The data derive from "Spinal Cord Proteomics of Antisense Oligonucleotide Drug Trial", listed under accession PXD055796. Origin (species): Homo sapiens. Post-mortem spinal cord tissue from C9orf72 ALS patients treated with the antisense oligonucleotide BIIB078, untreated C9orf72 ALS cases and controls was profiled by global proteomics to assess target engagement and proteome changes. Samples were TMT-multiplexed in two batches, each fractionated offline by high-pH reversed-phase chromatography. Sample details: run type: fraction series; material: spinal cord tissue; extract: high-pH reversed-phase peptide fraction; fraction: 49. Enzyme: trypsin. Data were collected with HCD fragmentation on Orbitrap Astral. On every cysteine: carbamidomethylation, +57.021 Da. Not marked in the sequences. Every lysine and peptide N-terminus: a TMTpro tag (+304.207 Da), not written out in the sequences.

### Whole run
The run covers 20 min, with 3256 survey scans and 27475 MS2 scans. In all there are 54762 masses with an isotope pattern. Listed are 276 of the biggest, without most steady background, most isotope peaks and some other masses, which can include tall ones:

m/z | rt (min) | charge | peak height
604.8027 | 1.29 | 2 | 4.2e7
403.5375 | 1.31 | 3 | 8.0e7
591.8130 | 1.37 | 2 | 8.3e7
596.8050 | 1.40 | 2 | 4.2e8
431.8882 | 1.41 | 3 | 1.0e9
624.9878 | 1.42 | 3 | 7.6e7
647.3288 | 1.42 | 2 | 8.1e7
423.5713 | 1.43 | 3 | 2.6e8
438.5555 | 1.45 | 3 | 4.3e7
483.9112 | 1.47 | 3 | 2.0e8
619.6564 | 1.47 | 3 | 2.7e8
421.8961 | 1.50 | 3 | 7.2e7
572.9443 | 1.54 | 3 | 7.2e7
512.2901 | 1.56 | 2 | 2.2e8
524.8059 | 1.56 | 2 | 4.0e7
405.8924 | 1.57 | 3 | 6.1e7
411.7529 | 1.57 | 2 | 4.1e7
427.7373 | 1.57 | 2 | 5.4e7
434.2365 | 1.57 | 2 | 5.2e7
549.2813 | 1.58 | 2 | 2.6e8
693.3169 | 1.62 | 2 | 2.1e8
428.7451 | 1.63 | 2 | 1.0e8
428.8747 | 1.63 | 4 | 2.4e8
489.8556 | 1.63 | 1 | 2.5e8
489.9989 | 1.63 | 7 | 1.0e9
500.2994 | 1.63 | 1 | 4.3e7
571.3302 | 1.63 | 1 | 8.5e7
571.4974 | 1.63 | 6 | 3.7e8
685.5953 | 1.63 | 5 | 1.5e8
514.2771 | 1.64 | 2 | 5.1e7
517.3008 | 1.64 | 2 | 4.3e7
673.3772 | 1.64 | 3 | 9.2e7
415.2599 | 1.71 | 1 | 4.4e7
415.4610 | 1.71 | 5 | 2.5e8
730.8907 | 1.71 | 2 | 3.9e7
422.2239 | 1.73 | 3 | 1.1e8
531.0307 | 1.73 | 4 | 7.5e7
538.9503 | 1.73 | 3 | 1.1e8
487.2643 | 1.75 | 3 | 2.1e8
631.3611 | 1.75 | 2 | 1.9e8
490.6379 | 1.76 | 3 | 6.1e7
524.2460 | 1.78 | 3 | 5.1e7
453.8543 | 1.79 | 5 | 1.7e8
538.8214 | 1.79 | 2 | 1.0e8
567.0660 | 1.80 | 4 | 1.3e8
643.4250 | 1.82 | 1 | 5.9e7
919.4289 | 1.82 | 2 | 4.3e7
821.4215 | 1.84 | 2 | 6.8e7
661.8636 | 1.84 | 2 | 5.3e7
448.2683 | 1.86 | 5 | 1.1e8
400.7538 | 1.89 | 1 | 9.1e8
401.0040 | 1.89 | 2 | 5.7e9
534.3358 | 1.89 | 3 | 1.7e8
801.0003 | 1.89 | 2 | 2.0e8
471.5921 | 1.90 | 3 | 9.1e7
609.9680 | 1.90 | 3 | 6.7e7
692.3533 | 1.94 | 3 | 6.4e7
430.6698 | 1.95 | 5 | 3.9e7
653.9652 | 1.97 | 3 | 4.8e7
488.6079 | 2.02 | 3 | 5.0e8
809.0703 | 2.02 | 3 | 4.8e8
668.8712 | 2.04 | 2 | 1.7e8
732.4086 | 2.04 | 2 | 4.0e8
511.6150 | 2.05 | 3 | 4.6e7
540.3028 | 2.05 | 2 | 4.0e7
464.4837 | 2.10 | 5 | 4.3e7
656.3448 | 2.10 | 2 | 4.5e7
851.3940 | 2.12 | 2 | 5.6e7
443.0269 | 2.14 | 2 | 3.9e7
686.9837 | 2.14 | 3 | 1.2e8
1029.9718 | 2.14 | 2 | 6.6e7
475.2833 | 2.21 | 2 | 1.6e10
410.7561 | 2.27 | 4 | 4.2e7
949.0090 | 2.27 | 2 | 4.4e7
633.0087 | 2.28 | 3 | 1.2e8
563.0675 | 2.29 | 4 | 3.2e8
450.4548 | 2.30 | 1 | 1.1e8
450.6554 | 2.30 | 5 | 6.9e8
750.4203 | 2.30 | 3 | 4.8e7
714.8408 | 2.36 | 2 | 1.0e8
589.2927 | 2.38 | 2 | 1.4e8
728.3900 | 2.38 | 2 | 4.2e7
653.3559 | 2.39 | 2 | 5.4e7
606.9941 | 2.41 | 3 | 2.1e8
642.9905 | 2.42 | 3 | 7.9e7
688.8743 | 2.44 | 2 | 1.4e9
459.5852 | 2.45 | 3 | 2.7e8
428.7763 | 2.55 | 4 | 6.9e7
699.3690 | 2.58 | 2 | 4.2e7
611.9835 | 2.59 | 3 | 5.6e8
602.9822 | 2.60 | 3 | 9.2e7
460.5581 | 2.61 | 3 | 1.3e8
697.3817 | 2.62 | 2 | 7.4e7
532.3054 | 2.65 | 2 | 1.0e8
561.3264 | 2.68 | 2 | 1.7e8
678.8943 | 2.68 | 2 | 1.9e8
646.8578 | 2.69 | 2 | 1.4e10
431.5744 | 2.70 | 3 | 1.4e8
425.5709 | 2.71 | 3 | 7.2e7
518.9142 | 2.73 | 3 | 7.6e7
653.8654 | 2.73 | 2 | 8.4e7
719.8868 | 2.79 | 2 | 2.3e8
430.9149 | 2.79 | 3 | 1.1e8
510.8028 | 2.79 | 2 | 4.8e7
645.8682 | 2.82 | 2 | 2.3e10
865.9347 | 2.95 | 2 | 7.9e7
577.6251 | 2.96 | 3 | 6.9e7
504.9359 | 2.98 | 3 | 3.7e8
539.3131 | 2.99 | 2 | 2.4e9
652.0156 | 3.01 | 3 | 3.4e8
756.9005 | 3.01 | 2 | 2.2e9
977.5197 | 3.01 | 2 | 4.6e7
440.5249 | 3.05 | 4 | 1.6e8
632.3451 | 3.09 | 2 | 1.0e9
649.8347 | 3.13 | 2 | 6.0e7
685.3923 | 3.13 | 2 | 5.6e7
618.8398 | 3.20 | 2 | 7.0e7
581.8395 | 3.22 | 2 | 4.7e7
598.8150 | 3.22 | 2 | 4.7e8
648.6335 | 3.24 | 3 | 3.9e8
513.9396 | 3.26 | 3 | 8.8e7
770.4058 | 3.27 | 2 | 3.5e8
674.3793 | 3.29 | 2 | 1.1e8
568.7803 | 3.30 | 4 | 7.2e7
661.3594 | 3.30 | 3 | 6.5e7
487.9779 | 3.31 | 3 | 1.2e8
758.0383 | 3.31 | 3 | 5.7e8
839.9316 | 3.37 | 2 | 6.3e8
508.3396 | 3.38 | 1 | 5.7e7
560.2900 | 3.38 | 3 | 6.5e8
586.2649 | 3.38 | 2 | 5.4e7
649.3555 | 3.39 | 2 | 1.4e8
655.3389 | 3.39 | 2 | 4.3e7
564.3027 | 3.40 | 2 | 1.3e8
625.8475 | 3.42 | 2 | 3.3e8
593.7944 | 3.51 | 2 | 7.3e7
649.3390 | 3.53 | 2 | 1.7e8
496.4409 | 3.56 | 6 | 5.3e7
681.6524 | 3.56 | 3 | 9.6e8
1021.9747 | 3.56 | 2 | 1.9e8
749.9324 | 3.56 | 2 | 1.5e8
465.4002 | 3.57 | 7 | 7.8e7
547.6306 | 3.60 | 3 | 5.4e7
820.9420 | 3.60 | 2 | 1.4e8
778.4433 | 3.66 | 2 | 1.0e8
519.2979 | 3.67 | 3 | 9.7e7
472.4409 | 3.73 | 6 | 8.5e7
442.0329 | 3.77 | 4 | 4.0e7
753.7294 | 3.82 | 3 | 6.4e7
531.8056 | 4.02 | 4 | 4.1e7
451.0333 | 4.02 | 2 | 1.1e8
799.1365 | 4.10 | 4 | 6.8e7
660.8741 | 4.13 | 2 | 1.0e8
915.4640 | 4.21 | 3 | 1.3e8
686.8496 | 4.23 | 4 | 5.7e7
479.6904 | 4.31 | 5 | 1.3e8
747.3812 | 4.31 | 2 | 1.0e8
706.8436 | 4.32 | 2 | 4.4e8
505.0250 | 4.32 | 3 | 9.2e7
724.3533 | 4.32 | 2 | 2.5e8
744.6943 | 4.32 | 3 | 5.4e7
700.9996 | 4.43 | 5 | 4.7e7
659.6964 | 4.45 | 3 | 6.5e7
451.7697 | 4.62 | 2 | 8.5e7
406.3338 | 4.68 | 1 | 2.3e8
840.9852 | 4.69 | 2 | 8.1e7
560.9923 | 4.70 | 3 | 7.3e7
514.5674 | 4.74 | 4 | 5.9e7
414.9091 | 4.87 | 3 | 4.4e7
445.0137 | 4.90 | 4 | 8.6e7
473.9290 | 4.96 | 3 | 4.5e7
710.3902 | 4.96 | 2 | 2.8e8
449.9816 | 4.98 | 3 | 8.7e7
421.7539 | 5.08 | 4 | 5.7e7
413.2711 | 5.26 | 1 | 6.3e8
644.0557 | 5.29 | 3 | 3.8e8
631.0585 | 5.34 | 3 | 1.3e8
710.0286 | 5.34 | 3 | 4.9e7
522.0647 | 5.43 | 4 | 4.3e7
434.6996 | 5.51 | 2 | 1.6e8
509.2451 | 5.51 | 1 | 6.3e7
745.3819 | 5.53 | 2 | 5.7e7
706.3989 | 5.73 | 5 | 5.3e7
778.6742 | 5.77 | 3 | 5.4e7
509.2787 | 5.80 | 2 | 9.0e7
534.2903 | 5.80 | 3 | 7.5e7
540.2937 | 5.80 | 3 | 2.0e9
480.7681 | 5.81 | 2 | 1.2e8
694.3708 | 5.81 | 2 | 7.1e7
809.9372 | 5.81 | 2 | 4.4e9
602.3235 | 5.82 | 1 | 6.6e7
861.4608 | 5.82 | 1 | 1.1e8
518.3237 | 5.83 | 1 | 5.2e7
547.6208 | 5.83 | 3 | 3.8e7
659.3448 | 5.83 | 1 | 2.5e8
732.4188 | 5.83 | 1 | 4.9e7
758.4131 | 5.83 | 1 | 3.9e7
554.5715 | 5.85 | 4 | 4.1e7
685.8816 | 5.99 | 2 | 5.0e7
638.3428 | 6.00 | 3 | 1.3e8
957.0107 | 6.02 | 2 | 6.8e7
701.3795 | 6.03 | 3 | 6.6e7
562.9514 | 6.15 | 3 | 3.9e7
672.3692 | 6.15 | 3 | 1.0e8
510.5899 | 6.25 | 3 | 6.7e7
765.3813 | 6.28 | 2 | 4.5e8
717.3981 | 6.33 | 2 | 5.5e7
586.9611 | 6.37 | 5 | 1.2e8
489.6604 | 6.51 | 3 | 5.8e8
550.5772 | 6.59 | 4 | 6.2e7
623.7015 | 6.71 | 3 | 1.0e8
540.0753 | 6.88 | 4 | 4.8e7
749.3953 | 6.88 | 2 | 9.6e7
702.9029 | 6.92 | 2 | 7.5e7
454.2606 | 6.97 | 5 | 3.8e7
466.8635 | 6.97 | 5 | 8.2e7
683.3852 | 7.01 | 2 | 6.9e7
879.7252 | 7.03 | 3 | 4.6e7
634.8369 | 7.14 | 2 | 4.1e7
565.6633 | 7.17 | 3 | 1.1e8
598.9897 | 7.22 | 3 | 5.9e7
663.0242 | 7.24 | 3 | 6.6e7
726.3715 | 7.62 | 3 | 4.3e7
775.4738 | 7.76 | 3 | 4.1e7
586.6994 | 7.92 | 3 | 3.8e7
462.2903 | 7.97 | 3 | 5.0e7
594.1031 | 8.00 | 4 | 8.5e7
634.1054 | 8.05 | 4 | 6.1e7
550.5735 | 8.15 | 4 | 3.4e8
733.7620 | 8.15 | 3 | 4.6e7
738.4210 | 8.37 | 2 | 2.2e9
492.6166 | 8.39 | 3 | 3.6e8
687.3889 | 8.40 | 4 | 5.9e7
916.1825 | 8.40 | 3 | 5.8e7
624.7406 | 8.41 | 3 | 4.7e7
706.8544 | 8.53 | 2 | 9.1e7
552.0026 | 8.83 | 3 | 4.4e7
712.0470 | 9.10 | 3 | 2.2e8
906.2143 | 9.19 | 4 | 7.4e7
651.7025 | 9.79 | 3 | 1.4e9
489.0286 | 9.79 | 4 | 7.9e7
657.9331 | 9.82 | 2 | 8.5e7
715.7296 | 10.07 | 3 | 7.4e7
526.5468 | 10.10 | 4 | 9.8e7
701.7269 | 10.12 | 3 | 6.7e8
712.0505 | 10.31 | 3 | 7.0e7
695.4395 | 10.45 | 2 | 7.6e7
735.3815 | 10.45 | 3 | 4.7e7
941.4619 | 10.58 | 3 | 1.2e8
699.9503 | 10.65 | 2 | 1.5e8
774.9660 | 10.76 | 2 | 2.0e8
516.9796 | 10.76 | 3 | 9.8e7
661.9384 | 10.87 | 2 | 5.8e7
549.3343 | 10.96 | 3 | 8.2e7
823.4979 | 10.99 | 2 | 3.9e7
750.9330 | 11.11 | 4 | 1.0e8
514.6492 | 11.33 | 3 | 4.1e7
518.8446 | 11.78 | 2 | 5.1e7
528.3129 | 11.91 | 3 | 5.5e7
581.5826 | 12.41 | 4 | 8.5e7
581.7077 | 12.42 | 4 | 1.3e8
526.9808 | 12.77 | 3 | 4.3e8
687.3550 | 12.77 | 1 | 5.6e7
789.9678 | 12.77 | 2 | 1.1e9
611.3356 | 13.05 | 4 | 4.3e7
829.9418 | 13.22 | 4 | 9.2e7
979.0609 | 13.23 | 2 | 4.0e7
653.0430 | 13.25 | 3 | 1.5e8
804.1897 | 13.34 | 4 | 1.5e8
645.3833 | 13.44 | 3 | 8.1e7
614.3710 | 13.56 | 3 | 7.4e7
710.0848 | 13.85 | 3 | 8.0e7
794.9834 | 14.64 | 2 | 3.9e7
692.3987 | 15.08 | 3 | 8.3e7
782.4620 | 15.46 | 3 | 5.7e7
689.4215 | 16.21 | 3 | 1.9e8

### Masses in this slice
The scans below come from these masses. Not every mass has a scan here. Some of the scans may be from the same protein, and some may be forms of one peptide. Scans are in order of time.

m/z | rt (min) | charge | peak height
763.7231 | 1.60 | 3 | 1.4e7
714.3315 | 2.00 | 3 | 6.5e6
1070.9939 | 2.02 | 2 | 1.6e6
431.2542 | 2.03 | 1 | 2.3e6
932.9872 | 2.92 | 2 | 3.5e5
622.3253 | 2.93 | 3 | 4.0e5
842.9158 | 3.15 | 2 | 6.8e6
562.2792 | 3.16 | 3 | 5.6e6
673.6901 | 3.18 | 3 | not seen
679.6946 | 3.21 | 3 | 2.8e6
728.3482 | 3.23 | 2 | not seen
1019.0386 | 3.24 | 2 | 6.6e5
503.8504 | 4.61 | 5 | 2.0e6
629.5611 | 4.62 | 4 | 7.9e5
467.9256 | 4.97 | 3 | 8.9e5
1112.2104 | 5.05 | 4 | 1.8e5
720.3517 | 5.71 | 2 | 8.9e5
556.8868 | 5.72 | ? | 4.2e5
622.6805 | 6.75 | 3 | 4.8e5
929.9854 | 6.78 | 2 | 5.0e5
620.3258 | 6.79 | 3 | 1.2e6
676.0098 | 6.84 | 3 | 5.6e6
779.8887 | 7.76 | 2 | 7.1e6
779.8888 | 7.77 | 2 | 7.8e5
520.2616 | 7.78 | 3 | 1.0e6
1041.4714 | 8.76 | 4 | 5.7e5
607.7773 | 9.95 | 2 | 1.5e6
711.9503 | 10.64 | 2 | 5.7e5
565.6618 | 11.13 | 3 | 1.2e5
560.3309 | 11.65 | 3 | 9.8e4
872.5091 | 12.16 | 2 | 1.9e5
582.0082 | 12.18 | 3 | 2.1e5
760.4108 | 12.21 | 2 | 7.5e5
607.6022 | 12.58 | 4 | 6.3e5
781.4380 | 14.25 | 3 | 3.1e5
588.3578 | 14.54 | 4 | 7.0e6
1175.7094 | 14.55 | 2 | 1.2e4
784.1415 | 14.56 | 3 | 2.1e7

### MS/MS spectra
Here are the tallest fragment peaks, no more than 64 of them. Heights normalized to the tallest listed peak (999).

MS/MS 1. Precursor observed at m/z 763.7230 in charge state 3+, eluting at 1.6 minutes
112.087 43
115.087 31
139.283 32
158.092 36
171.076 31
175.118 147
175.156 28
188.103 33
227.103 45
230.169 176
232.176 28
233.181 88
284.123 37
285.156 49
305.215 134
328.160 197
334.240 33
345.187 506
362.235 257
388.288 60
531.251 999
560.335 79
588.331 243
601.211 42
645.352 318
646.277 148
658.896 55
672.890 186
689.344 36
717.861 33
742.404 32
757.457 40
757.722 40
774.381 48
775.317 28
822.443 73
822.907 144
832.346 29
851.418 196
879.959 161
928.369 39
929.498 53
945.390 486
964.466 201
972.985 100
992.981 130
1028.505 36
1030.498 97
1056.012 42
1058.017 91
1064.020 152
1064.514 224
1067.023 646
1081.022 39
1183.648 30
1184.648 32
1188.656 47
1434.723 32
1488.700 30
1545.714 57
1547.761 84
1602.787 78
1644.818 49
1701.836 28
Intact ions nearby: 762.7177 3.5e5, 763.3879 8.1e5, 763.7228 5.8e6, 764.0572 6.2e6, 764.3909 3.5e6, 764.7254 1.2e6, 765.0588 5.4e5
Call: GPEGPP(+15.99)GKP(+15.99)GEDGEP(+15.99)GR
Confidence: likely
Fragment ions: 112.087 = immonium R-17, 158.092 = y_1-17, 171.076 = int. P(+15.99)G, 175.118 = y_1, 227.103 = int. PE, 284.123 = int. PEG, 305.215 = cleaved tag, 328.160 = y_3-17, 334.240 = a_1, 345.187 = y_3, 362.235 = b_1, 531.251 = y_5, 560.335 = a_3, 588.331 = b_3, 601.211 = int. P(+15.99)GEDGE, 645.352 = b_4, 646.277 = y_6, 672.890 = b_8^2, 689.344 = y_10^2, 717.861 = y_11^2, 742.404 = b_5, 757.722 = prec-18^3, 774.381 = y_12^2, 775.317 = y_7, 822.443 = b_11^2, 822.907 = y_13^2, 832.346 = y_8, 851.418 = y_14^2, 879.959 = b_12^2, 928.369 = y_9-17, 945.390 = y_9, 964.466 = y_16^2, 972.985 = b_14^2, 1058.017 = b_16^2, 1434.723 = y_11, 1547.761 = y_12, 1644.818 = y_13, 1701.836 = y_14

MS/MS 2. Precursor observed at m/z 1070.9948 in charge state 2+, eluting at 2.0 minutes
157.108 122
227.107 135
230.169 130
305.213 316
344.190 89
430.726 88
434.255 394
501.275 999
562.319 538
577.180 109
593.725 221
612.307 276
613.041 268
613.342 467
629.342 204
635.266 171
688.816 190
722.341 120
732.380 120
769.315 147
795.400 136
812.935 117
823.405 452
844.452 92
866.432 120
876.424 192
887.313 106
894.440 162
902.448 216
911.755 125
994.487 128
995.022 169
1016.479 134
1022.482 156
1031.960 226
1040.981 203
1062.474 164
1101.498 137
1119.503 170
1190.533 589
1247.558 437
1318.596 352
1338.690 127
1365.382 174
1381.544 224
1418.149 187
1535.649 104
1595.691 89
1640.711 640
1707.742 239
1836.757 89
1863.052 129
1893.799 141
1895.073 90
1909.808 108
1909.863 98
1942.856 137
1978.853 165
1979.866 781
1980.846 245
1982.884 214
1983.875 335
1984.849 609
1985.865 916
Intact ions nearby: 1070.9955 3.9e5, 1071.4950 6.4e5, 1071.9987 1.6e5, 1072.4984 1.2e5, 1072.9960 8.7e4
Call: EQCTAGAGCCLQPATGR
Confidence: near certain
Fragment ions: 157.108 = y_1-18, 305.213 = cleaved tag, 434.255 = b_1, 501.275 = y_5, 562.319 = b_2, 612.307 = y_6-17, 629.342 = y_6, 722.341 = b_3, 795.400 = a_4, 823.405 = b_4, 866.432 = a_5, 876.424 = b_5-18, 894.440 = b_5, 902.448 = y_8, 994.487 = a_7, 1022.482 = b_7, 1062.474 = y_9, 1101.498 = y_10-18, 1119.503 = y_10, 1190.533 = y_11, 1247.558 = y_12, 1318.596 = y_13, 1381.544 = b_10-18, 1640.711 = b_12, 1707.742 = y_16, 1909.863 = b_15

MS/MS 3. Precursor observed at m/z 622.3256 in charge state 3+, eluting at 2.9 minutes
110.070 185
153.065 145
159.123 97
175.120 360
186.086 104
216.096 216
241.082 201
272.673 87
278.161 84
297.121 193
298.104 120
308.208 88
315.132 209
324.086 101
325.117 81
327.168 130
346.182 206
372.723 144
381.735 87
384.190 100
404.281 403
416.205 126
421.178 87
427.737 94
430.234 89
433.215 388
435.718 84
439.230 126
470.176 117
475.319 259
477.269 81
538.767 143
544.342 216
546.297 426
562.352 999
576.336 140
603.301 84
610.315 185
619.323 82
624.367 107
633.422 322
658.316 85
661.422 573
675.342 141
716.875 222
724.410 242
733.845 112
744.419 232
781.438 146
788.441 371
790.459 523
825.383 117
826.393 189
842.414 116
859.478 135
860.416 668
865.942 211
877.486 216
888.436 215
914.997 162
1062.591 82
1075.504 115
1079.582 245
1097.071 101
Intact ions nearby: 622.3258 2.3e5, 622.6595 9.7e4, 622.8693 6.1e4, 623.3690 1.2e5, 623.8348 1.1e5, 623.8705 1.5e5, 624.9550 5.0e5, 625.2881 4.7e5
Call: VASVESQGQEISGNR
Confidence: near certain
Fragment ions: 175.120 = y_1, 186.086 = int. QG, 216.096 = int. SQ, 346.182 = y_3, 404.281 = b_1, 433.215 = y_4, 475.319 = b_2, 544.342 = b_3-18, 546.297 = y_5, 562.352 = b_3, 633.422 = a_4, 658.316 = y_6-17, 661.422 = b_4, 675.342 = y_6, 790.459 = b_5, 842.414 = y_8-18, 859.478 = b_6-18, 860.416 = y_8, 877.486 = b_6, 1075.504 = y_10

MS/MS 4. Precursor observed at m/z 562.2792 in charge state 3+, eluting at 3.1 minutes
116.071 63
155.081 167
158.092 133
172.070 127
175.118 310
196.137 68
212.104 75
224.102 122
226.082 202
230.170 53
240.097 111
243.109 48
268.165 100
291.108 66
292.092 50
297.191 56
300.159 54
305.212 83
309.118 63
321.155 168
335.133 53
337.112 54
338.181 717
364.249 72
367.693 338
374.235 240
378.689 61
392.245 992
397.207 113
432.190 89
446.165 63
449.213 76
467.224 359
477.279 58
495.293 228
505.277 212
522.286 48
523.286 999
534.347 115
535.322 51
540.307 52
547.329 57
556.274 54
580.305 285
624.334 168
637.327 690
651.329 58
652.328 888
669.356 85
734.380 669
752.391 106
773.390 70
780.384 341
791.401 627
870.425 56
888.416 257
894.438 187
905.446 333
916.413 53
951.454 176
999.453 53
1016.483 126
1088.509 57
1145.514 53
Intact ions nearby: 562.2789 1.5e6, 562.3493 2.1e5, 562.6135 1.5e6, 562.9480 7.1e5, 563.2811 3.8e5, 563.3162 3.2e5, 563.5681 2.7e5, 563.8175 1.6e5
Call: SMEQNGPGLEYR
Confidence: near certain
Fragment ions: 155.081 = int. GP, 158.092 = y_1-17, 172.070 = int. NG, 175.118 = y_1, 212.104 = int. GPG, 243.109 = int. QN, 268.165 = int. PGL, 305.212 = cleaved tag, 321.155 = y_2-17, 338.181 = y_2, 364.249 = a_1, 367.693 = y_6^2, 392.245 = b_1, 397.207 = int. PGLE, 449.213 = y_3-18, 467.224 = y_3, 495.293 = a_2, 505.277 = b_2-18, 523.286 = b_2, 556.274 = prec-18^3, 580.305 = y_4, 624.334 = a_3, 637.327 = y_5, 652.328 = b_3, 734.380 = y_6, 752.391 = a_4, 773.390 = y_7-18, 780.384 = b_4, 791.401 = y_7, 888.416 = y_8-17, 894.438 = b_5, 905.446 = y_8, 951.454 = b_6, 1016.483 = y_9-17, 1088.509 = b_8-17, 1145.514 = y_10-17

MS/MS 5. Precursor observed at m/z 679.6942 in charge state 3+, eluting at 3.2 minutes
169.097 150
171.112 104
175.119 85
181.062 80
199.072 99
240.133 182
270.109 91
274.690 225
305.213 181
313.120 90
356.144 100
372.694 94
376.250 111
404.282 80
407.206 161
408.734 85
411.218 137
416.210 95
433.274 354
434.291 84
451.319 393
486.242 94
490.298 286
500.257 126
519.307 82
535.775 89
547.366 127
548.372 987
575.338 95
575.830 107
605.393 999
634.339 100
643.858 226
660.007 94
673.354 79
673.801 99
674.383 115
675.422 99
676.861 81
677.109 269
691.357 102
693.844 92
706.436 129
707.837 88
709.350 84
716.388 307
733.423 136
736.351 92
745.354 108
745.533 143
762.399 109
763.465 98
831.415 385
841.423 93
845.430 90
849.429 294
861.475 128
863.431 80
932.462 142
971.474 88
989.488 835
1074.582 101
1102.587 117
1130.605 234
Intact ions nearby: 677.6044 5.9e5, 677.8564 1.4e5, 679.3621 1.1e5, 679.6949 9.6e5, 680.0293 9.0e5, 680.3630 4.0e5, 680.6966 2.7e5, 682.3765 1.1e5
Call: QGPEESGLGDGTGPK
Confidence: near certain
Fragment ions: 171.112 = int. GL, 274.690 = y_2^2, 305.213 = cleaved tag, 356.144 = int. PEE, 433.274 = b_1, 434.291 = y_1-17, 451.319 = y_1, 490.298 = b_2, 548.372 = y_2, 605.393 = y_3, 706.436 = y_4, 716.388 = b_4, 763.465 = y_5, 845.430 = b_5, 861.475 = y_6-17, 932.462 = b_6, 971.474 = b_7-18, 989.488 = b_7

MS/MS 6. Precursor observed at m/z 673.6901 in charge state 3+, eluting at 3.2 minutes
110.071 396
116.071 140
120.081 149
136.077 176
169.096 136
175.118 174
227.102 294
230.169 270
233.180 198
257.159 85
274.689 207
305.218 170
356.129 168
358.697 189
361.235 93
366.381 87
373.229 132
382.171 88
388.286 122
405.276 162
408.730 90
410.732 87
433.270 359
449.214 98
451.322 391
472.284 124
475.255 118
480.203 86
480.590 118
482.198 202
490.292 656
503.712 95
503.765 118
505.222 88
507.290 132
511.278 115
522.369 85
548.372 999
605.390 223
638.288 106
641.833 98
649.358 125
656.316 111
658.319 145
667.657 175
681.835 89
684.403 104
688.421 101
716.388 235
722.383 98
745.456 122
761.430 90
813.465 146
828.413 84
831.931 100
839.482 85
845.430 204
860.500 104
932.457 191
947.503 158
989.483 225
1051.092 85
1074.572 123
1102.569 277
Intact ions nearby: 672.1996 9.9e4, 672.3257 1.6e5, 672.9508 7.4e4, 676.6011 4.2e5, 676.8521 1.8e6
Compared with scan 5, this peptide measures about 18.01 Da lighter. Recurring here: that scan's b_4, b_5, b_6, b_7, y_1, y_2, y_2^2 and y_3. Shifted by that mass: scan 5's y_4 to 688.421, y_5 to 745.456.
Call: QGPEESGLGDGT(-18.01)GPK
Confidence: very likely
Fragment ions: 227.102 = int. PE, 274.689 = y_2^2, 373.229 = y_5^2, 405.276 = a_1, 433.270 = b_1, 451.322 = y_1, 472.284 = b_2-18, 490.292 = b_2, 507.290 = y_8-17^2, 548.372 = y_2, 605.390 = y_3, 688.421 = y_4, 716.388 = b_4, 745.456 = y_5, 828.413 = b_5-17, 845.430 = b_5, 932.457 = b_6, 989.483 = b_7, 1074.572 = a_8, 1102.569 = b_8

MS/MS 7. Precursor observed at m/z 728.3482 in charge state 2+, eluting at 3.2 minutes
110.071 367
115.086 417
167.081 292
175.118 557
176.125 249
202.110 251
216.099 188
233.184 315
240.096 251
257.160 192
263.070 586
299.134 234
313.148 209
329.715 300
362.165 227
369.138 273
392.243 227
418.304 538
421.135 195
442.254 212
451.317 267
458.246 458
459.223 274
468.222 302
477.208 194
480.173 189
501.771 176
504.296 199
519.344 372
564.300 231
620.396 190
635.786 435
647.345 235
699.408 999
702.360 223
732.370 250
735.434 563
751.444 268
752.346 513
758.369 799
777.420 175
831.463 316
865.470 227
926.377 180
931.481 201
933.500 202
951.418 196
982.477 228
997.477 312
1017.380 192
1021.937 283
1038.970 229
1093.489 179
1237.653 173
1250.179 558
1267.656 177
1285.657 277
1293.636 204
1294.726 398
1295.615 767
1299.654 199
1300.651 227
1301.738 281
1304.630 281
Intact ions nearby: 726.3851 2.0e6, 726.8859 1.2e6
Call: LTTDM(+15.99)DPSQQ
Confidence: very likely
Fragment ions: 362.165 = y_3, 418.304 = b_1, 459.223 = y_4, 519.344 = b_2, 620.396 = b_3, 735.434 = b_4, 997.477 = b_6

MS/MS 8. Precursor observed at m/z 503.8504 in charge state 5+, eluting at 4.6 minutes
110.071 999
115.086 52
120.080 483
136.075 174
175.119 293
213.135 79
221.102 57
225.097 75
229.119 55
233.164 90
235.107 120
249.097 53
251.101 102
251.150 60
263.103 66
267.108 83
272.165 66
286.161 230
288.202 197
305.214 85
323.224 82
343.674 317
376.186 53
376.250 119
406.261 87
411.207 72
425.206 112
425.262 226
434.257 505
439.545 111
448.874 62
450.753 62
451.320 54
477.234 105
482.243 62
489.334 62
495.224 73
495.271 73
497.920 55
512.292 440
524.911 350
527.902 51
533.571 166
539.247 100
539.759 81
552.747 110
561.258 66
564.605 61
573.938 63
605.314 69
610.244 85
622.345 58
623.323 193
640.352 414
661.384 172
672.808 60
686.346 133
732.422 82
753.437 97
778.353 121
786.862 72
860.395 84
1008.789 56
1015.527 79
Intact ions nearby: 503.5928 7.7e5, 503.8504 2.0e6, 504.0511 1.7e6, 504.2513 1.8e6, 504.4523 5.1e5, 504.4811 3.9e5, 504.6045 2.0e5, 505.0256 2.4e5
Call: EHDYR(+0.98)DEHLDFIQSHLR
Confidence: very likely
Fragment ions: 110.071 = immonium H, 120.080 = immonium F, 136.075 = immonium Y, 175.119 = y_1, 213.135 = y_3^2, 225.097 = int. SH, 229.119 = int. LD, 235.107 = int. DF-28, 249.097 = int. EH-18, 251.150 = int. HL, 263.103 = int. DF, 267.108 = int. EH, 286.161 = b_2^2, 288.202 = y_2, 305.214 = cleaved tag, 343.674 = b_3^2, 376.186 = int. LDF, 406.261 = a_1, 425.206 = b_4^2, 425.262 = y_3, 434.257 = b_1, 450.753 = y_7^2, 495.271 = y_4-17, 512.292 = y_4, 539.247 = b_10^3, 552.747 = b_6-17^2, 561.258 = b_6^2, 622.345 = y_5-18, 623.323 = y_5-17, 640.352 = y_5, 686.346 = b_3, 753.437 = y_6, 1015.527 = y_8

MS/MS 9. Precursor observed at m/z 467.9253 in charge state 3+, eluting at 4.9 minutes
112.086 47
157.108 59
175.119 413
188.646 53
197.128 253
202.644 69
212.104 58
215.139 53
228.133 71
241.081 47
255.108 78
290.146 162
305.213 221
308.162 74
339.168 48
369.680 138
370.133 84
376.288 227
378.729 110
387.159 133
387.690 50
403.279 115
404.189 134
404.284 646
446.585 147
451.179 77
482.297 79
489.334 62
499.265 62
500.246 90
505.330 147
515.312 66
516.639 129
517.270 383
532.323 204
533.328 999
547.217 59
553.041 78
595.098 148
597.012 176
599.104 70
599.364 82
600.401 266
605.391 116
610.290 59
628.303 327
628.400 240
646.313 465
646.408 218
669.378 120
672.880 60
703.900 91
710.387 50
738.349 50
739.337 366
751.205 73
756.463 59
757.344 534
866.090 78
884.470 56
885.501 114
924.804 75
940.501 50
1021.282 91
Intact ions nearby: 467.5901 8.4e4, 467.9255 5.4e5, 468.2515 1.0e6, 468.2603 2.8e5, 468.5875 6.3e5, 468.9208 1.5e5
Call: VELQE(-18.01)LNDR
Confidence: long shot
Runners-up: VE(-18.01)LQELNDR (long shot)
Fragment ions, assuming the first: 112.086 = immonium R-17, 157.108 = y_1-18, 175.119 = y_1, 228.133 = int. LN, 290.146 = y_2, 305.213 = cleaved tag, 339.168 = int. E(-18.01)LN, 369.680 = y_6-18^2, 376.288 = a_1, 387.159 = y_3-17, 404.189 = y_3, 404.284 = b_1, 499.265 = y_4-18, 500.246 = y_4-17, 505.330 = a_2, 515.312 = b_2-18, 517.270 = y_4, 533.328 = b_2, 610.290 = y_5-18, 628.303 = y_5, 628.400 = b_3-18, 646.408 = b_3, 738.349 = y_6-18, 739.337 = y_6-17, 756.463 = b_4-18, 885.501 = b_5

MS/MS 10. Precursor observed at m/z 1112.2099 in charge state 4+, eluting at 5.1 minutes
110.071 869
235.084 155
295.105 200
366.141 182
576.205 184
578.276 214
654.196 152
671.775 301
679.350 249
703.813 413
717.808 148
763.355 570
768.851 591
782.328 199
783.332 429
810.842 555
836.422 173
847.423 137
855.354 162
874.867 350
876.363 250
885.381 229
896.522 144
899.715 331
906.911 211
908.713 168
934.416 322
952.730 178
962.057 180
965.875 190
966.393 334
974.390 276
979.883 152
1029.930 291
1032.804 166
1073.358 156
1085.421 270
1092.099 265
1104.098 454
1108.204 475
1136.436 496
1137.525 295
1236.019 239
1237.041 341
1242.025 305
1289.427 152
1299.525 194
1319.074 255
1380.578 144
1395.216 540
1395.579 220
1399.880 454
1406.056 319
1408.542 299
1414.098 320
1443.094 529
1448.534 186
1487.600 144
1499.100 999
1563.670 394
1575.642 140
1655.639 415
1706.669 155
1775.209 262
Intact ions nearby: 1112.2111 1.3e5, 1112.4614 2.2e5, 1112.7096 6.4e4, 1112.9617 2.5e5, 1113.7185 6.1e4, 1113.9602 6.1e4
Call: CVDGQCICHEGFTGLDCGQHSCPSDCNNLGQCVSGR
Confidence: toss-up
Fragment ions: 110.071 = immonium H, 578.276 = y_5, 679.350 = b_3, 717.808 = b_9^2, 763.355 = y_7, 782.328 = b_10^2, 810.842 = b_11^2, 965.875 = y_17-17^2, 974.390 = y_17^2, 1029.930 = y_18-17^2, 1137.525 = b_7, 1563.670 = b_10, 1706.669 = y_15-17

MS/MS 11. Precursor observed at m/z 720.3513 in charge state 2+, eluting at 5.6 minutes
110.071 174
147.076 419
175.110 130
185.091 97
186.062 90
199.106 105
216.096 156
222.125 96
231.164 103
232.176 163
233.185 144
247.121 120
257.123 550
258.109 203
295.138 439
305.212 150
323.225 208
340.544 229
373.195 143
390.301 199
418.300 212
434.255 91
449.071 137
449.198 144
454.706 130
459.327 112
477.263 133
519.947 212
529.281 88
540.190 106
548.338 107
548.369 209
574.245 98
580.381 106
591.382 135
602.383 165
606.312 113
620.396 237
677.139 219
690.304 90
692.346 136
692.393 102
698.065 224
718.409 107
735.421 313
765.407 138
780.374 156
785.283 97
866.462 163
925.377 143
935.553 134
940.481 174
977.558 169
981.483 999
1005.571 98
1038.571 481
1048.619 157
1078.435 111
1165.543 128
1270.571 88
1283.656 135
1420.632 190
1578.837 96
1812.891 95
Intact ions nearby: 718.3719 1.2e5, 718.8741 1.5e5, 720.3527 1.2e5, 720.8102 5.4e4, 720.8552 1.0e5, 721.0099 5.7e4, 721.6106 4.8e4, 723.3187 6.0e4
Compared with scan 7, the neutral mass is about 15.99 Da lighter. Shared peaks include that scan's b_1, b_3 and b_4. Shifted by that mass: that scan's b_6 to 981.483.
Call: LTTDMDPSQQ
Confidence: near certain
Fragment ions: 147.076 = y_1, 257.123 = y_2-18, 258.109 = y_2-17, 390.301 = a_1, 418.300 = b_1, 574.245 = y_5, 602.383 = b_3-18, 620.396 = b_3, 735.421 = b_4, 866.462 = b_5, 981.483 = b_6

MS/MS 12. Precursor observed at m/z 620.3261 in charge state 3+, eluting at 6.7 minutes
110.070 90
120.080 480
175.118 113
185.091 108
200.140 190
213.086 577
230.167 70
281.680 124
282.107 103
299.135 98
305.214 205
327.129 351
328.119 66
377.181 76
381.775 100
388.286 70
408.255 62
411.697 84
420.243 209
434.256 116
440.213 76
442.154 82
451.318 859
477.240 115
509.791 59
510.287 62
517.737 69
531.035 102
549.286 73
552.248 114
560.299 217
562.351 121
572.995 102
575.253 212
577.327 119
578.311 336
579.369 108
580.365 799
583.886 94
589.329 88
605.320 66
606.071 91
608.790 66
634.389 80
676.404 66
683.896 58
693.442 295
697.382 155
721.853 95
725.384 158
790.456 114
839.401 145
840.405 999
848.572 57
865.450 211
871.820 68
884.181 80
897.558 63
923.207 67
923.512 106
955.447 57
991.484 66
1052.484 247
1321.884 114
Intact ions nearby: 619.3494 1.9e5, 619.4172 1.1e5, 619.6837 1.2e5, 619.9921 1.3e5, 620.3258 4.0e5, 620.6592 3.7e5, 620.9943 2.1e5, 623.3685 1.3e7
Call: DGTFDPDNLEK
Confidence: near certain
Fragment ions: 120.080 = immonium F, 185.091 = int. DP-28, 213.086 = int. DP, 281.680 = y_2-18^2, 305.214 = cleaved tag, 327.129 = int. PDN, 420.243 = b_1, 440.213 = int. PDNL, 442.154 = int. DPDN, 451.318 = y_1, 510.287 = y_6^2, 560.299 = b_3-18, 562.351 = y_2-18, 578.311 = b_3, 580.365 = y_2, 693.442 = y_3, 697.382 = a_4, 725.384 = b_4, 790.456 = y_4-17, 840.405 = b_5, 1052.484 = b_7

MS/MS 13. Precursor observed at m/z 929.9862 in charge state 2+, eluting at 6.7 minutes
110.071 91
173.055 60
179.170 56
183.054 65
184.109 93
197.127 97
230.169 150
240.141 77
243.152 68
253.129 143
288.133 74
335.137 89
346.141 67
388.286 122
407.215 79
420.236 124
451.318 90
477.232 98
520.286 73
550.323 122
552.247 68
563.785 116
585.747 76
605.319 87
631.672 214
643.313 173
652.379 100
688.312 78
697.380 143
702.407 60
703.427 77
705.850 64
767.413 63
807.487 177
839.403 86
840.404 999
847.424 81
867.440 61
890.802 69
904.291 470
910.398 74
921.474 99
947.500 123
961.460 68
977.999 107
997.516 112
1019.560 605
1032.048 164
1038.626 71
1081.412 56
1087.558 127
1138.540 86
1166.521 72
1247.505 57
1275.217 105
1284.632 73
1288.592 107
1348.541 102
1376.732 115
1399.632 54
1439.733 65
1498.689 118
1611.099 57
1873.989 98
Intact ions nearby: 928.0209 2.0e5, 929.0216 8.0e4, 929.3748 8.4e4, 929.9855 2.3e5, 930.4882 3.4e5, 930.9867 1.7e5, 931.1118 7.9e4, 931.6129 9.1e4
The same neutral mass as scan 12, in a different charge state and at about the same time. Recurring here: that scan's b_1, b_5 and y_1.
Call: DGTFDPDNLEK
Confidence: near certain
Fragment ions: 420.236 = b_1, 451.318 = y_1, 550.323 = a_3, 807.487 = y_4, 840.404 = b_5, 921.474 = prec-17^2, 1019.560 = y_6, 1166.521 = b_8, 1439.733 = y_10

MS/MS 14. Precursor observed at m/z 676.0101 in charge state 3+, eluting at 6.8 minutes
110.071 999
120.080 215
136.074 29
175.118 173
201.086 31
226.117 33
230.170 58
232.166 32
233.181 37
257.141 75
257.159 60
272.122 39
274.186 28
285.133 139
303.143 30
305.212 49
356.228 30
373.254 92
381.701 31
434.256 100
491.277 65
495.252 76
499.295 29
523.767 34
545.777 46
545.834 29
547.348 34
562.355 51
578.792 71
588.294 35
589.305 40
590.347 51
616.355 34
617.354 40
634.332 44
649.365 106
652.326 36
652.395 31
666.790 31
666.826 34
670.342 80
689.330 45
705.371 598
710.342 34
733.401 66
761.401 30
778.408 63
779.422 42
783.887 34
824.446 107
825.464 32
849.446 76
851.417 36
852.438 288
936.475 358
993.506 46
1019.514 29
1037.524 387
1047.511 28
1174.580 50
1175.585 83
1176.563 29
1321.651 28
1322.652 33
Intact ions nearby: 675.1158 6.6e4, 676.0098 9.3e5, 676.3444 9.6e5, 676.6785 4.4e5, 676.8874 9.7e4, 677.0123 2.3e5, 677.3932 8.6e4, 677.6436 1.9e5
Call: EGVDFHTSAEFEVVR
Confidence: near certain
Fragment ions: 110.071 = immonium H, 120.080 = immonium F, 175.118 = y_1, 201.086 = int. AE, 257.141 = int. FH-28, 257.159 = y_2-17, 272.122 = int. GVD, 274.186 = y_2, 285.133 = int. FH, 305.212 = cleaved tag, 356.228 = y_3-17, 373.254 = y_3, 434.256 = b_1, 491.277 = b_2, 495.252 = b_6^2, 545.777 = b_7^2, 562.355 = a_3, 578.792 = y_10-18^2, 590.347 = b_3, 649.365 = y_5, 652.326 = y_11-18^2, 689.330 = b_10^2, 705.371 = b_4, 778.408 = y_6, 824.446 = a_5, 849.446 = y_7, 852.438 = b_5, 936.475 = y_8, 1019.514 = y_9-18, 1037.524 = y_9, 1174.580 = y_10, 1321.651 = y_11, 1322.652 = y_11 13C

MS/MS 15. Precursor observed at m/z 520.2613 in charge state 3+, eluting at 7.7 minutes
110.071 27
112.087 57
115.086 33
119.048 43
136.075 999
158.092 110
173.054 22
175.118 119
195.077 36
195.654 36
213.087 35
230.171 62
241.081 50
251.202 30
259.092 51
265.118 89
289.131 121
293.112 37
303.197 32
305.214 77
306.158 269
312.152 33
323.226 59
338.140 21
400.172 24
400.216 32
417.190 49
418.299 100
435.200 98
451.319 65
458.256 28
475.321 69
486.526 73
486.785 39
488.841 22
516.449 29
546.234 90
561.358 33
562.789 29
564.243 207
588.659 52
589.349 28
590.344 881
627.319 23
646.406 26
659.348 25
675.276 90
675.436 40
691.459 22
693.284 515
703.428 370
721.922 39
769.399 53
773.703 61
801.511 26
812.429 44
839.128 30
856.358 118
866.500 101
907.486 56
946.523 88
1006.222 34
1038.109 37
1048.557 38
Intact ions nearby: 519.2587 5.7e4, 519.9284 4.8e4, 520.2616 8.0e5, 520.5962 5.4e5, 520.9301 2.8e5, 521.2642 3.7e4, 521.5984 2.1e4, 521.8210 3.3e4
Call: LGDLYEEEMR
Confidence: near certain
Fragment ions: 112.087 = immonium R-17, 136.075 = immonium Y, 158.092 = y_1-17, 173.054 = int. GD, 175.118 = y_1, 241.081 = int. EE-18, 259.092 = int. EE, 265.118 = int. YE-28, 289.131 = y_2-17, 293.112 = int. YE, 305.214 = cleaved tag, 306.158 = y_2, 338.140 = y_5-18^2, 417.190 = y_3-18, 418.299 = b_1, 435.200 = y_3, 475.321 = b_2, 546.234 = y_4-18, 564.243 = y_4, 590.344 = b_3, 675.276 = y_5-18, 675.436 = a_4, 693.284 = y_5, 703.428 = b_4, 856.358 = y_6, 866.500 = b_5

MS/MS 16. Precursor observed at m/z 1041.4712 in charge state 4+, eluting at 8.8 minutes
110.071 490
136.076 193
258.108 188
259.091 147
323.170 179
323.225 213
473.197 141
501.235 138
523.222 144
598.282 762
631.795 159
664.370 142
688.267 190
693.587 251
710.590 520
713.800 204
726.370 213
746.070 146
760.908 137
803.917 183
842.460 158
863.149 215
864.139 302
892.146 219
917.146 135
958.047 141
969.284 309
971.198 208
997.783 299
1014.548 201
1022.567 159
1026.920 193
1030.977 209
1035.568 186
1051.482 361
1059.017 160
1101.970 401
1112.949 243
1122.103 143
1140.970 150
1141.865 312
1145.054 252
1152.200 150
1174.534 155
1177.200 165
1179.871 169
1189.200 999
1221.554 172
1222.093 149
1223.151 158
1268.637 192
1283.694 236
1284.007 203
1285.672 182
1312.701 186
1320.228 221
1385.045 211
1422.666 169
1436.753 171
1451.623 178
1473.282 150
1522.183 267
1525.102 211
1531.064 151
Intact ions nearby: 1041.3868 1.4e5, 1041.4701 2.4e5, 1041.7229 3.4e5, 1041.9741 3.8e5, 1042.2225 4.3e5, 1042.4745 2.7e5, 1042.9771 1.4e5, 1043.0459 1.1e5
Call: LMDILYASEEHEGHTEEPEAEEQAHEQQPPQQE
Confidence: toss-up
Fragment ions: 110.071 = immonium H, 136.076 = immonium Y, 258.108 = y_2-18, 259.091 = y_2-17, 501.235 = y_4, 598.282 = y_5, 664.370 = b_3, 803.917 = b_11^2, 1035.568 = b_6-18, 1145.054 = b_17^2, 1174.534 = y_10-17, 1189.200 = b_28^3, 1221.554 = b_29^3, 1422.666 = b_22^2, 1522.183 = b_24^2

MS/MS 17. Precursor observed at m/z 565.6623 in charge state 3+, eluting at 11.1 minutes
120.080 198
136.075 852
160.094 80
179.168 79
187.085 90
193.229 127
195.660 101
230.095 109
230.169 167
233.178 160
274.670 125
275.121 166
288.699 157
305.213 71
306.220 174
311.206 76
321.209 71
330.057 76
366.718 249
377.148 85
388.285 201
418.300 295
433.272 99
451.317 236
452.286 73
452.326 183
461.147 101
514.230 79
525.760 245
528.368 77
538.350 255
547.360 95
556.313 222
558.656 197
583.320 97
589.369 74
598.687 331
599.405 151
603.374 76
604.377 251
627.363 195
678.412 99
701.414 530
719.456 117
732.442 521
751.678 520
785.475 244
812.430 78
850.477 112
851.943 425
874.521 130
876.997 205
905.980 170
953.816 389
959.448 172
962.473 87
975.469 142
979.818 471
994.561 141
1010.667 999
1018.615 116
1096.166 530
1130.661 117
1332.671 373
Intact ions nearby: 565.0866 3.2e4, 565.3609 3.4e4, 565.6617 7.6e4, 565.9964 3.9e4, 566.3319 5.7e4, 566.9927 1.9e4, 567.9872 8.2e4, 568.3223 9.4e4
Call: IWQYVYSK
Confidence: near certain
Fragment ions: 136.075 = immonium Y, 305.213 = cleaved tag, 418.300 = b_1, 451.317 = y_1, 538.350 = y_2, 604.377 = b_2, 701.414 = y_3, 732.442 = b_3, 994.561 = b_5

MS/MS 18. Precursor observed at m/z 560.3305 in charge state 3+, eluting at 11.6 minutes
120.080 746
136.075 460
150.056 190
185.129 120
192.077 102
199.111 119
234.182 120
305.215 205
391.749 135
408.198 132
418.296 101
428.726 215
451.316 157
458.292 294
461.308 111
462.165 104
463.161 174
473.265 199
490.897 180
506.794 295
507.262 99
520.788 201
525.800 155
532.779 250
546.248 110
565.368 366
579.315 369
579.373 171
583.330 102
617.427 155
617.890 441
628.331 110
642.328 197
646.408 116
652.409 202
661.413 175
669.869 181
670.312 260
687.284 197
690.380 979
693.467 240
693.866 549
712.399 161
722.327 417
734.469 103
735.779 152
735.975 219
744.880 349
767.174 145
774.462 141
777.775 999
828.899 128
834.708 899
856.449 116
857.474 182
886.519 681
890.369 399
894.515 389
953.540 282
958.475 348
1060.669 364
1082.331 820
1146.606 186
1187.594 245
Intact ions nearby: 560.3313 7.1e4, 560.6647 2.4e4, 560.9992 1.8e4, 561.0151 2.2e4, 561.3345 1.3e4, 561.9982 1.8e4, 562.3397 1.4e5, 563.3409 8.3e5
Call: LFPAYGFGAK
Confidence: very likely
Fragment ions: 120.080 = immonium F, 136.075 = immonium Y, 305.215 = cleaved tag, 418.296 = b_1, 451.316 = y_1, 565.368 = b_2, 579.373 = y_3, 953.540 = b_6

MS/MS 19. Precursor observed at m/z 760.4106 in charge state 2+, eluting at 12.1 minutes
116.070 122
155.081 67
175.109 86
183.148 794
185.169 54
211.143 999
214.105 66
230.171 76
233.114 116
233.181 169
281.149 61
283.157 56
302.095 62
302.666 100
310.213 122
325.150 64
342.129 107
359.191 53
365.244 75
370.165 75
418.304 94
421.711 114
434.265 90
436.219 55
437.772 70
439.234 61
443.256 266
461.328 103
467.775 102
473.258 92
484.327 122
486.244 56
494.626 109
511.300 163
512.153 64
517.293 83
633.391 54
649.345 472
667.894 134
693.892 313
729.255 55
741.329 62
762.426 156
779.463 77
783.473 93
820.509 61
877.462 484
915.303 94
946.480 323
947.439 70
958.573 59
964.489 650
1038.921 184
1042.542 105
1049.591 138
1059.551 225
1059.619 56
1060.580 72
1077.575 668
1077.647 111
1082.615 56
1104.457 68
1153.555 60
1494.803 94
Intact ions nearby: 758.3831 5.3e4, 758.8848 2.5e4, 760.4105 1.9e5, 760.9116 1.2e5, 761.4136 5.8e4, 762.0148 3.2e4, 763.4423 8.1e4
Call: ETNLDSLPLVD
Confidence: near certain
Fragment ions: 233.114 = y_2, 310.213 = int. PLV, 434.265 = b_1, 443.256 = y_4, 517.293 = b_2-18, 649.345 = b_3, 762.426 = b_4, 877.462 = b_5, 946.480 = b_6-18, 964.489 = b_6, 1059.551 = b_7-18, 1077.575 = b_7

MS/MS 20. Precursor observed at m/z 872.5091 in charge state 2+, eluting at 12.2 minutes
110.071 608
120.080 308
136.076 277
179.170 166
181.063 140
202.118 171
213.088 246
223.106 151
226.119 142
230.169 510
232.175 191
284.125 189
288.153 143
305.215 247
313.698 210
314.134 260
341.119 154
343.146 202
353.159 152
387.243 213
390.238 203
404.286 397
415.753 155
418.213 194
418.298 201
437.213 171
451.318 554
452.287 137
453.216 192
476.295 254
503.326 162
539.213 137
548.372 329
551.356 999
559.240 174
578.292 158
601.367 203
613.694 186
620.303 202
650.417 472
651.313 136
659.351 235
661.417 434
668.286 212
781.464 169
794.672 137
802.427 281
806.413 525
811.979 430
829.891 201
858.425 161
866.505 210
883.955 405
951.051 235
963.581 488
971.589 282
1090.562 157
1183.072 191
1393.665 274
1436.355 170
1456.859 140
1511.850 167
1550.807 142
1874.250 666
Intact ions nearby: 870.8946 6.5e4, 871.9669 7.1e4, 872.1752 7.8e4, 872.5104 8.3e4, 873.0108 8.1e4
Call: VFVMPNGMLK
Confidence: near certain
Fragment ions: 120.080 = immonium F, 305.215 = cleaved tag, 404.286 = b_1, 451.318 = y_1, 551.356 = b_2, 650.417 = b_3, 781.464 = b_4, 866.505 = y_5

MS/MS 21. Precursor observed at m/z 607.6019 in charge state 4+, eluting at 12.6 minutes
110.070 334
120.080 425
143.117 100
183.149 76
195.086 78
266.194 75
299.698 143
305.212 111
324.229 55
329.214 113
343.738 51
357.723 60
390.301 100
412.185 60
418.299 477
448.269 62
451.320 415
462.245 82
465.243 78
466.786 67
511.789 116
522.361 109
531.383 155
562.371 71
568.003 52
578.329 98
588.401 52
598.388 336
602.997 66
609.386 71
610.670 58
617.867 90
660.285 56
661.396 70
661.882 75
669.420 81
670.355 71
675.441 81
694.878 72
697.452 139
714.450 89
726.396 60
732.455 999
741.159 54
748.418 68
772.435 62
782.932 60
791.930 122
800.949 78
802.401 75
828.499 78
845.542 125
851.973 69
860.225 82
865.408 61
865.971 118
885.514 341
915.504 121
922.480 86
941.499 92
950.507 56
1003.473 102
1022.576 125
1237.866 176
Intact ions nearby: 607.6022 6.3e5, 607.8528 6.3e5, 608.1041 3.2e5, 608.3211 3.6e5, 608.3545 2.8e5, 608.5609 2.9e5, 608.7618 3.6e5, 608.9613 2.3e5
Call: ILGSGISSSSVLHGMVFK
Confidence: near certain
Fragment ions: 110.070 = immonium H, 120.080 = immonium F, 195.086 = int. HG, 299.698 = y_2^2, 305.212 = cleaved tag, 390.301 = a_1, 418.299 = b_1, 451.320 = y_1, 511.789 = y_6^2, 531.383 = b_2, 588.401 = b_3, 598.388 = y_2, 617.867 = y_8^2, 661.396 = y_9^2, 675.441 = b_4, 697.452 = y_3, 714.450 = b_5-18, 732.455 = b_5, 748.418 = y_11^2, 782.932 = y_12-18^2, 791.930 = y_12^2, 828.499 = y_4, 845.542 = b_6, 865.971 = b_15^2, 885.514 = y_5, 915.504 = b_16^2, 1022.576 = y_6

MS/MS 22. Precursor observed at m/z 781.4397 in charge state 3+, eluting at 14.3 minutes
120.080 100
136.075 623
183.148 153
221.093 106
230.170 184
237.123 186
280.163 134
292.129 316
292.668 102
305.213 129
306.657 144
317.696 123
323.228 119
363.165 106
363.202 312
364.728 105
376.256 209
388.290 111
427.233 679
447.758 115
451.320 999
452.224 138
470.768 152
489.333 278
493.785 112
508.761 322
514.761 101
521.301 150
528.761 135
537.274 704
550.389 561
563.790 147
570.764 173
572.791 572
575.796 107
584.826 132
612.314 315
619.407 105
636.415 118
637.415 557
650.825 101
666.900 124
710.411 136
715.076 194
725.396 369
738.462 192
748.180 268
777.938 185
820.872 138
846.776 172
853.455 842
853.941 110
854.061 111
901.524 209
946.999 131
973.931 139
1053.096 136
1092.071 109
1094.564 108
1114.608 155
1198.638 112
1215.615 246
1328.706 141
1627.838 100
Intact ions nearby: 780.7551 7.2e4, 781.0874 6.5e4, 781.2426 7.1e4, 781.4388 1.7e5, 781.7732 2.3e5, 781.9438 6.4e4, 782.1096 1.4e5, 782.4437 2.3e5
Call: FCLQYGAALIYTSVK
Confidence: near certain
Fragment ions: 120.080 = immonium F, 136.075 = immonium Y, 292.129 = int. YGA, 305.213 = cleaved tag, 363.165 = int. YGAA, 451.320 = y_1, 550.389 = y_2, 612.314 = b_2, 619.407 = y_3-18, 637.415 = y_3, 725.396 = b_3, 738.462 = y_4, 853.455 = b_4, 901.524 = y_5, 1215.615 = b_8, 1328.706 = b_9

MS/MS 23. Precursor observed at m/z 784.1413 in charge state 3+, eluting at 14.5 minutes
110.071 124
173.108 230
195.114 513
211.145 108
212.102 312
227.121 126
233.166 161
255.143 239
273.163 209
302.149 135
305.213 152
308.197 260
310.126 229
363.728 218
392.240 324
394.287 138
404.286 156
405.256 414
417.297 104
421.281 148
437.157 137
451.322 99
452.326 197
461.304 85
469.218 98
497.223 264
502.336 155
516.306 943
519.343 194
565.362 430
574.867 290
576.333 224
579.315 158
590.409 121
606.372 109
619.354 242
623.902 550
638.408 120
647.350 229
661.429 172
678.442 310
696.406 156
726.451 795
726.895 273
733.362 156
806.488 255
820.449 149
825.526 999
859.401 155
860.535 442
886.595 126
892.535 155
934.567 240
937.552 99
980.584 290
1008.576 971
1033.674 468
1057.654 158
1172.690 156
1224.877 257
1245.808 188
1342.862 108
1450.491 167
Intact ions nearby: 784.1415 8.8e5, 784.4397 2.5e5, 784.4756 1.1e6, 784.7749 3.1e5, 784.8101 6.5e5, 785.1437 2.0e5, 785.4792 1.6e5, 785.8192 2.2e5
Call: GPGPLGPGAPPPLLFLNK
Confidence: near certain
Fragment ions: 212.102 = int. GPG, 305.213 = cleaved tag, 308.197 = int. PPL, 421.281 = int. PPLL, 451.322 = y_1, 516.306 = b_3, 565.362 = y_2, 574.867 = y_7^2, 661.429 = y_3-17, 678.442 = y_3, 726.451 = b_5, 825.526 = y_4, 937.552 = b_8, 980.584 = a_9, 1008.576 = b_9, 1245.808 = y_8, 1342.862 = y_9

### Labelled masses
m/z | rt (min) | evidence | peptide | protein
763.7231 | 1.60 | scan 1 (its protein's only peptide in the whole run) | GPEGPP(+15.99)GKP(+15.99)GEDGEP(+15.99)GR (uncertain) | COL5A2, if the peptide is right (rests on one peptide)
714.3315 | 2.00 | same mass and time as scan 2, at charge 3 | EQCTAGAGCCLQPATGR | TNC
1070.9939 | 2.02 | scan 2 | EQCTAGAGCCLQPATGR | TNC
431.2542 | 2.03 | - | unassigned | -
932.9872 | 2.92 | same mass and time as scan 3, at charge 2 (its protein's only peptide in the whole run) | VASVESQGQEISGNR | PDE4DIP (or a close relative) (rests on one peptide)
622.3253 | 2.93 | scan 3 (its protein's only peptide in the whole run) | VASVESQGQEISGNR | PDE4DIP (or a close relative) (rests on one peptide)
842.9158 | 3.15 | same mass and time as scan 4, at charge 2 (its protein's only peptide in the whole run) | SMEQNGPGLEYR | CHL1 (rests on one peptide)
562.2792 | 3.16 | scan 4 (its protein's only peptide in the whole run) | SMEQNGPGLEYR | CHL1 (rests on one peptide)
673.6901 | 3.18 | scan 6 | QGPEESGLGDGT(-18.01)GPK | MYO18A
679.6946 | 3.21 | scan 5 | QGPEESGLGDGTGPK | MYO18A
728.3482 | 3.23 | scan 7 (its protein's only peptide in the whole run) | LTTDM(+15.99)DPSQQ | ITSN1 (rests on one peptide)
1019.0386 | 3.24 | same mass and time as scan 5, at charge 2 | QGPEESGLGDGTGPK | MYO18A
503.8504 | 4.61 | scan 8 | EHDYR(+0.98)DEHLDFIQSHLR | DYNC1LI2
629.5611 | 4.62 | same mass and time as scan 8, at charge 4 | EHDYR(+0.98)DEHLDFIQSHLR | DYNC1LI2
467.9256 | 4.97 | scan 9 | VELQE(-18.01)LNDR (only a guess) | VIM (or a close relative), if the peptide is right
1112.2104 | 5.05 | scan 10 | CVDGQCICHEGFTGLDCGQHSCPSDCNNLGQCVSGR (uncertain) | TNC, if the peptide is right
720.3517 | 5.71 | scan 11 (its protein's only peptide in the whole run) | LTTDMDPSQQ | ITSN1 (rests on one peptide)
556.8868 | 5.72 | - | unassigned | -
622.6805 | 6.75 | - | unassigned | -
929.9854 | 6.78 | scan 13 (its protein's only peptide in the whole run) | DGTFDPDNLEK | MRPL41 (rests on one peptide)
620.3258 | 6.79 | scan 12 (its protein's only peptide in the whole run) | DGTFDPDNLEK | MRPL41 (rests on one peptide)
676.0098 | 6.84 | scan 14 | EGVDFHTSAEFEVVR | ACTR1B
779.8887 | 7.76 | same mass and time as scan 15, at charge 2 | LGDLYEEEMR | VIM
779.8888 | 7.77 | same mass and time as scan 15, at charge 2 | LGDLYEEEMR | VIM
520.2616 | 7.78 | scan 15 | LGDLYEEEMR | VIM
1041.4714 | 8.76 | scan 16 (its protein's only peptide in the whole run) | LMDILYASEEHEGHTEEPEAEEQAHEQQPPQQE (only a guess) | MAPRE2, if the peptide is right (rests on one peptide)
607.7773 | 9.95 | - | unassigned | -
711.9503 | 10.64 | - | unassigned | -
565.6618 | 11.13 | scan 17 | IWQYVYSK | ACTR1B (or a close relative)
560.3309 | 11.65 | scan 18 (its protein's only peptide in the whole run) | LFPAYGFGAK | CPNE9 (rests on one peptide)
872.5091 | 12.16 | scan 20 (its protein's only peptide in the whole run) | VFVMPNGMLK | PSME3 (rests on one peptide)
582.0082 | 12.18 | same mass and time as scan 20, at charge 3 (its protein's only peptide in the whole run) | VFVMPNGMLK | PSME3 (rests on one peptide)
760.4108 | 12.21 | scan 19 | ETNLDSLPLVD | VIM
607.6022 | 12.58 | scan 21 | ILGSGISSSSVLHGMVFK | CCT8
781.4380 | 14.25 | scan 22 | FCLQYGAALIYTSVK | DYNC1LI2 (or a close relative)
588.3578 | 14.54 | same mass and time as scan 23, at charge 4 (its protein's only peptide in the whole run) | GPGPLGPGAPPPLLFLNK | RTN1 (rests on one peptide)
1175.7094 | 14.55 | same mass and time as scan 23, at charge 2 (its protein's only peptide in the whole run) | GPGPLGPGAPPPLLFLNK | RTN1 (rests on one peptide)
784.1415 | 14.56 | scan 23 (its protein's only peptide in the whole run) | GPGPLGPGAPPPLLFLNK | RTN1 (rests on one peptide)

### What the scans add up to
- Scans 8 and 22: 2 peptides of Cytoplasmic dynein 1 light intermediate chain 2 (DYNC1LI2, O43237). These scans cover residues 243-259 and 261-275 of its 492 residues. 1 of the peptides could also come from a close relative.
- Scans 14 and 17: 2 peptides of Beta-centractin (ACTR1B, P42025). These scans cover residues 89-96 and 201-215 of its 376 residues. 1 of the peptides could also come from a close relative.
- Scans 15 and 19: 2 peptides of Vimentin (VIM, P08670). These scans cover residues 146-155 and 425-435 of its 466 residues. Scan 9 may belong here too.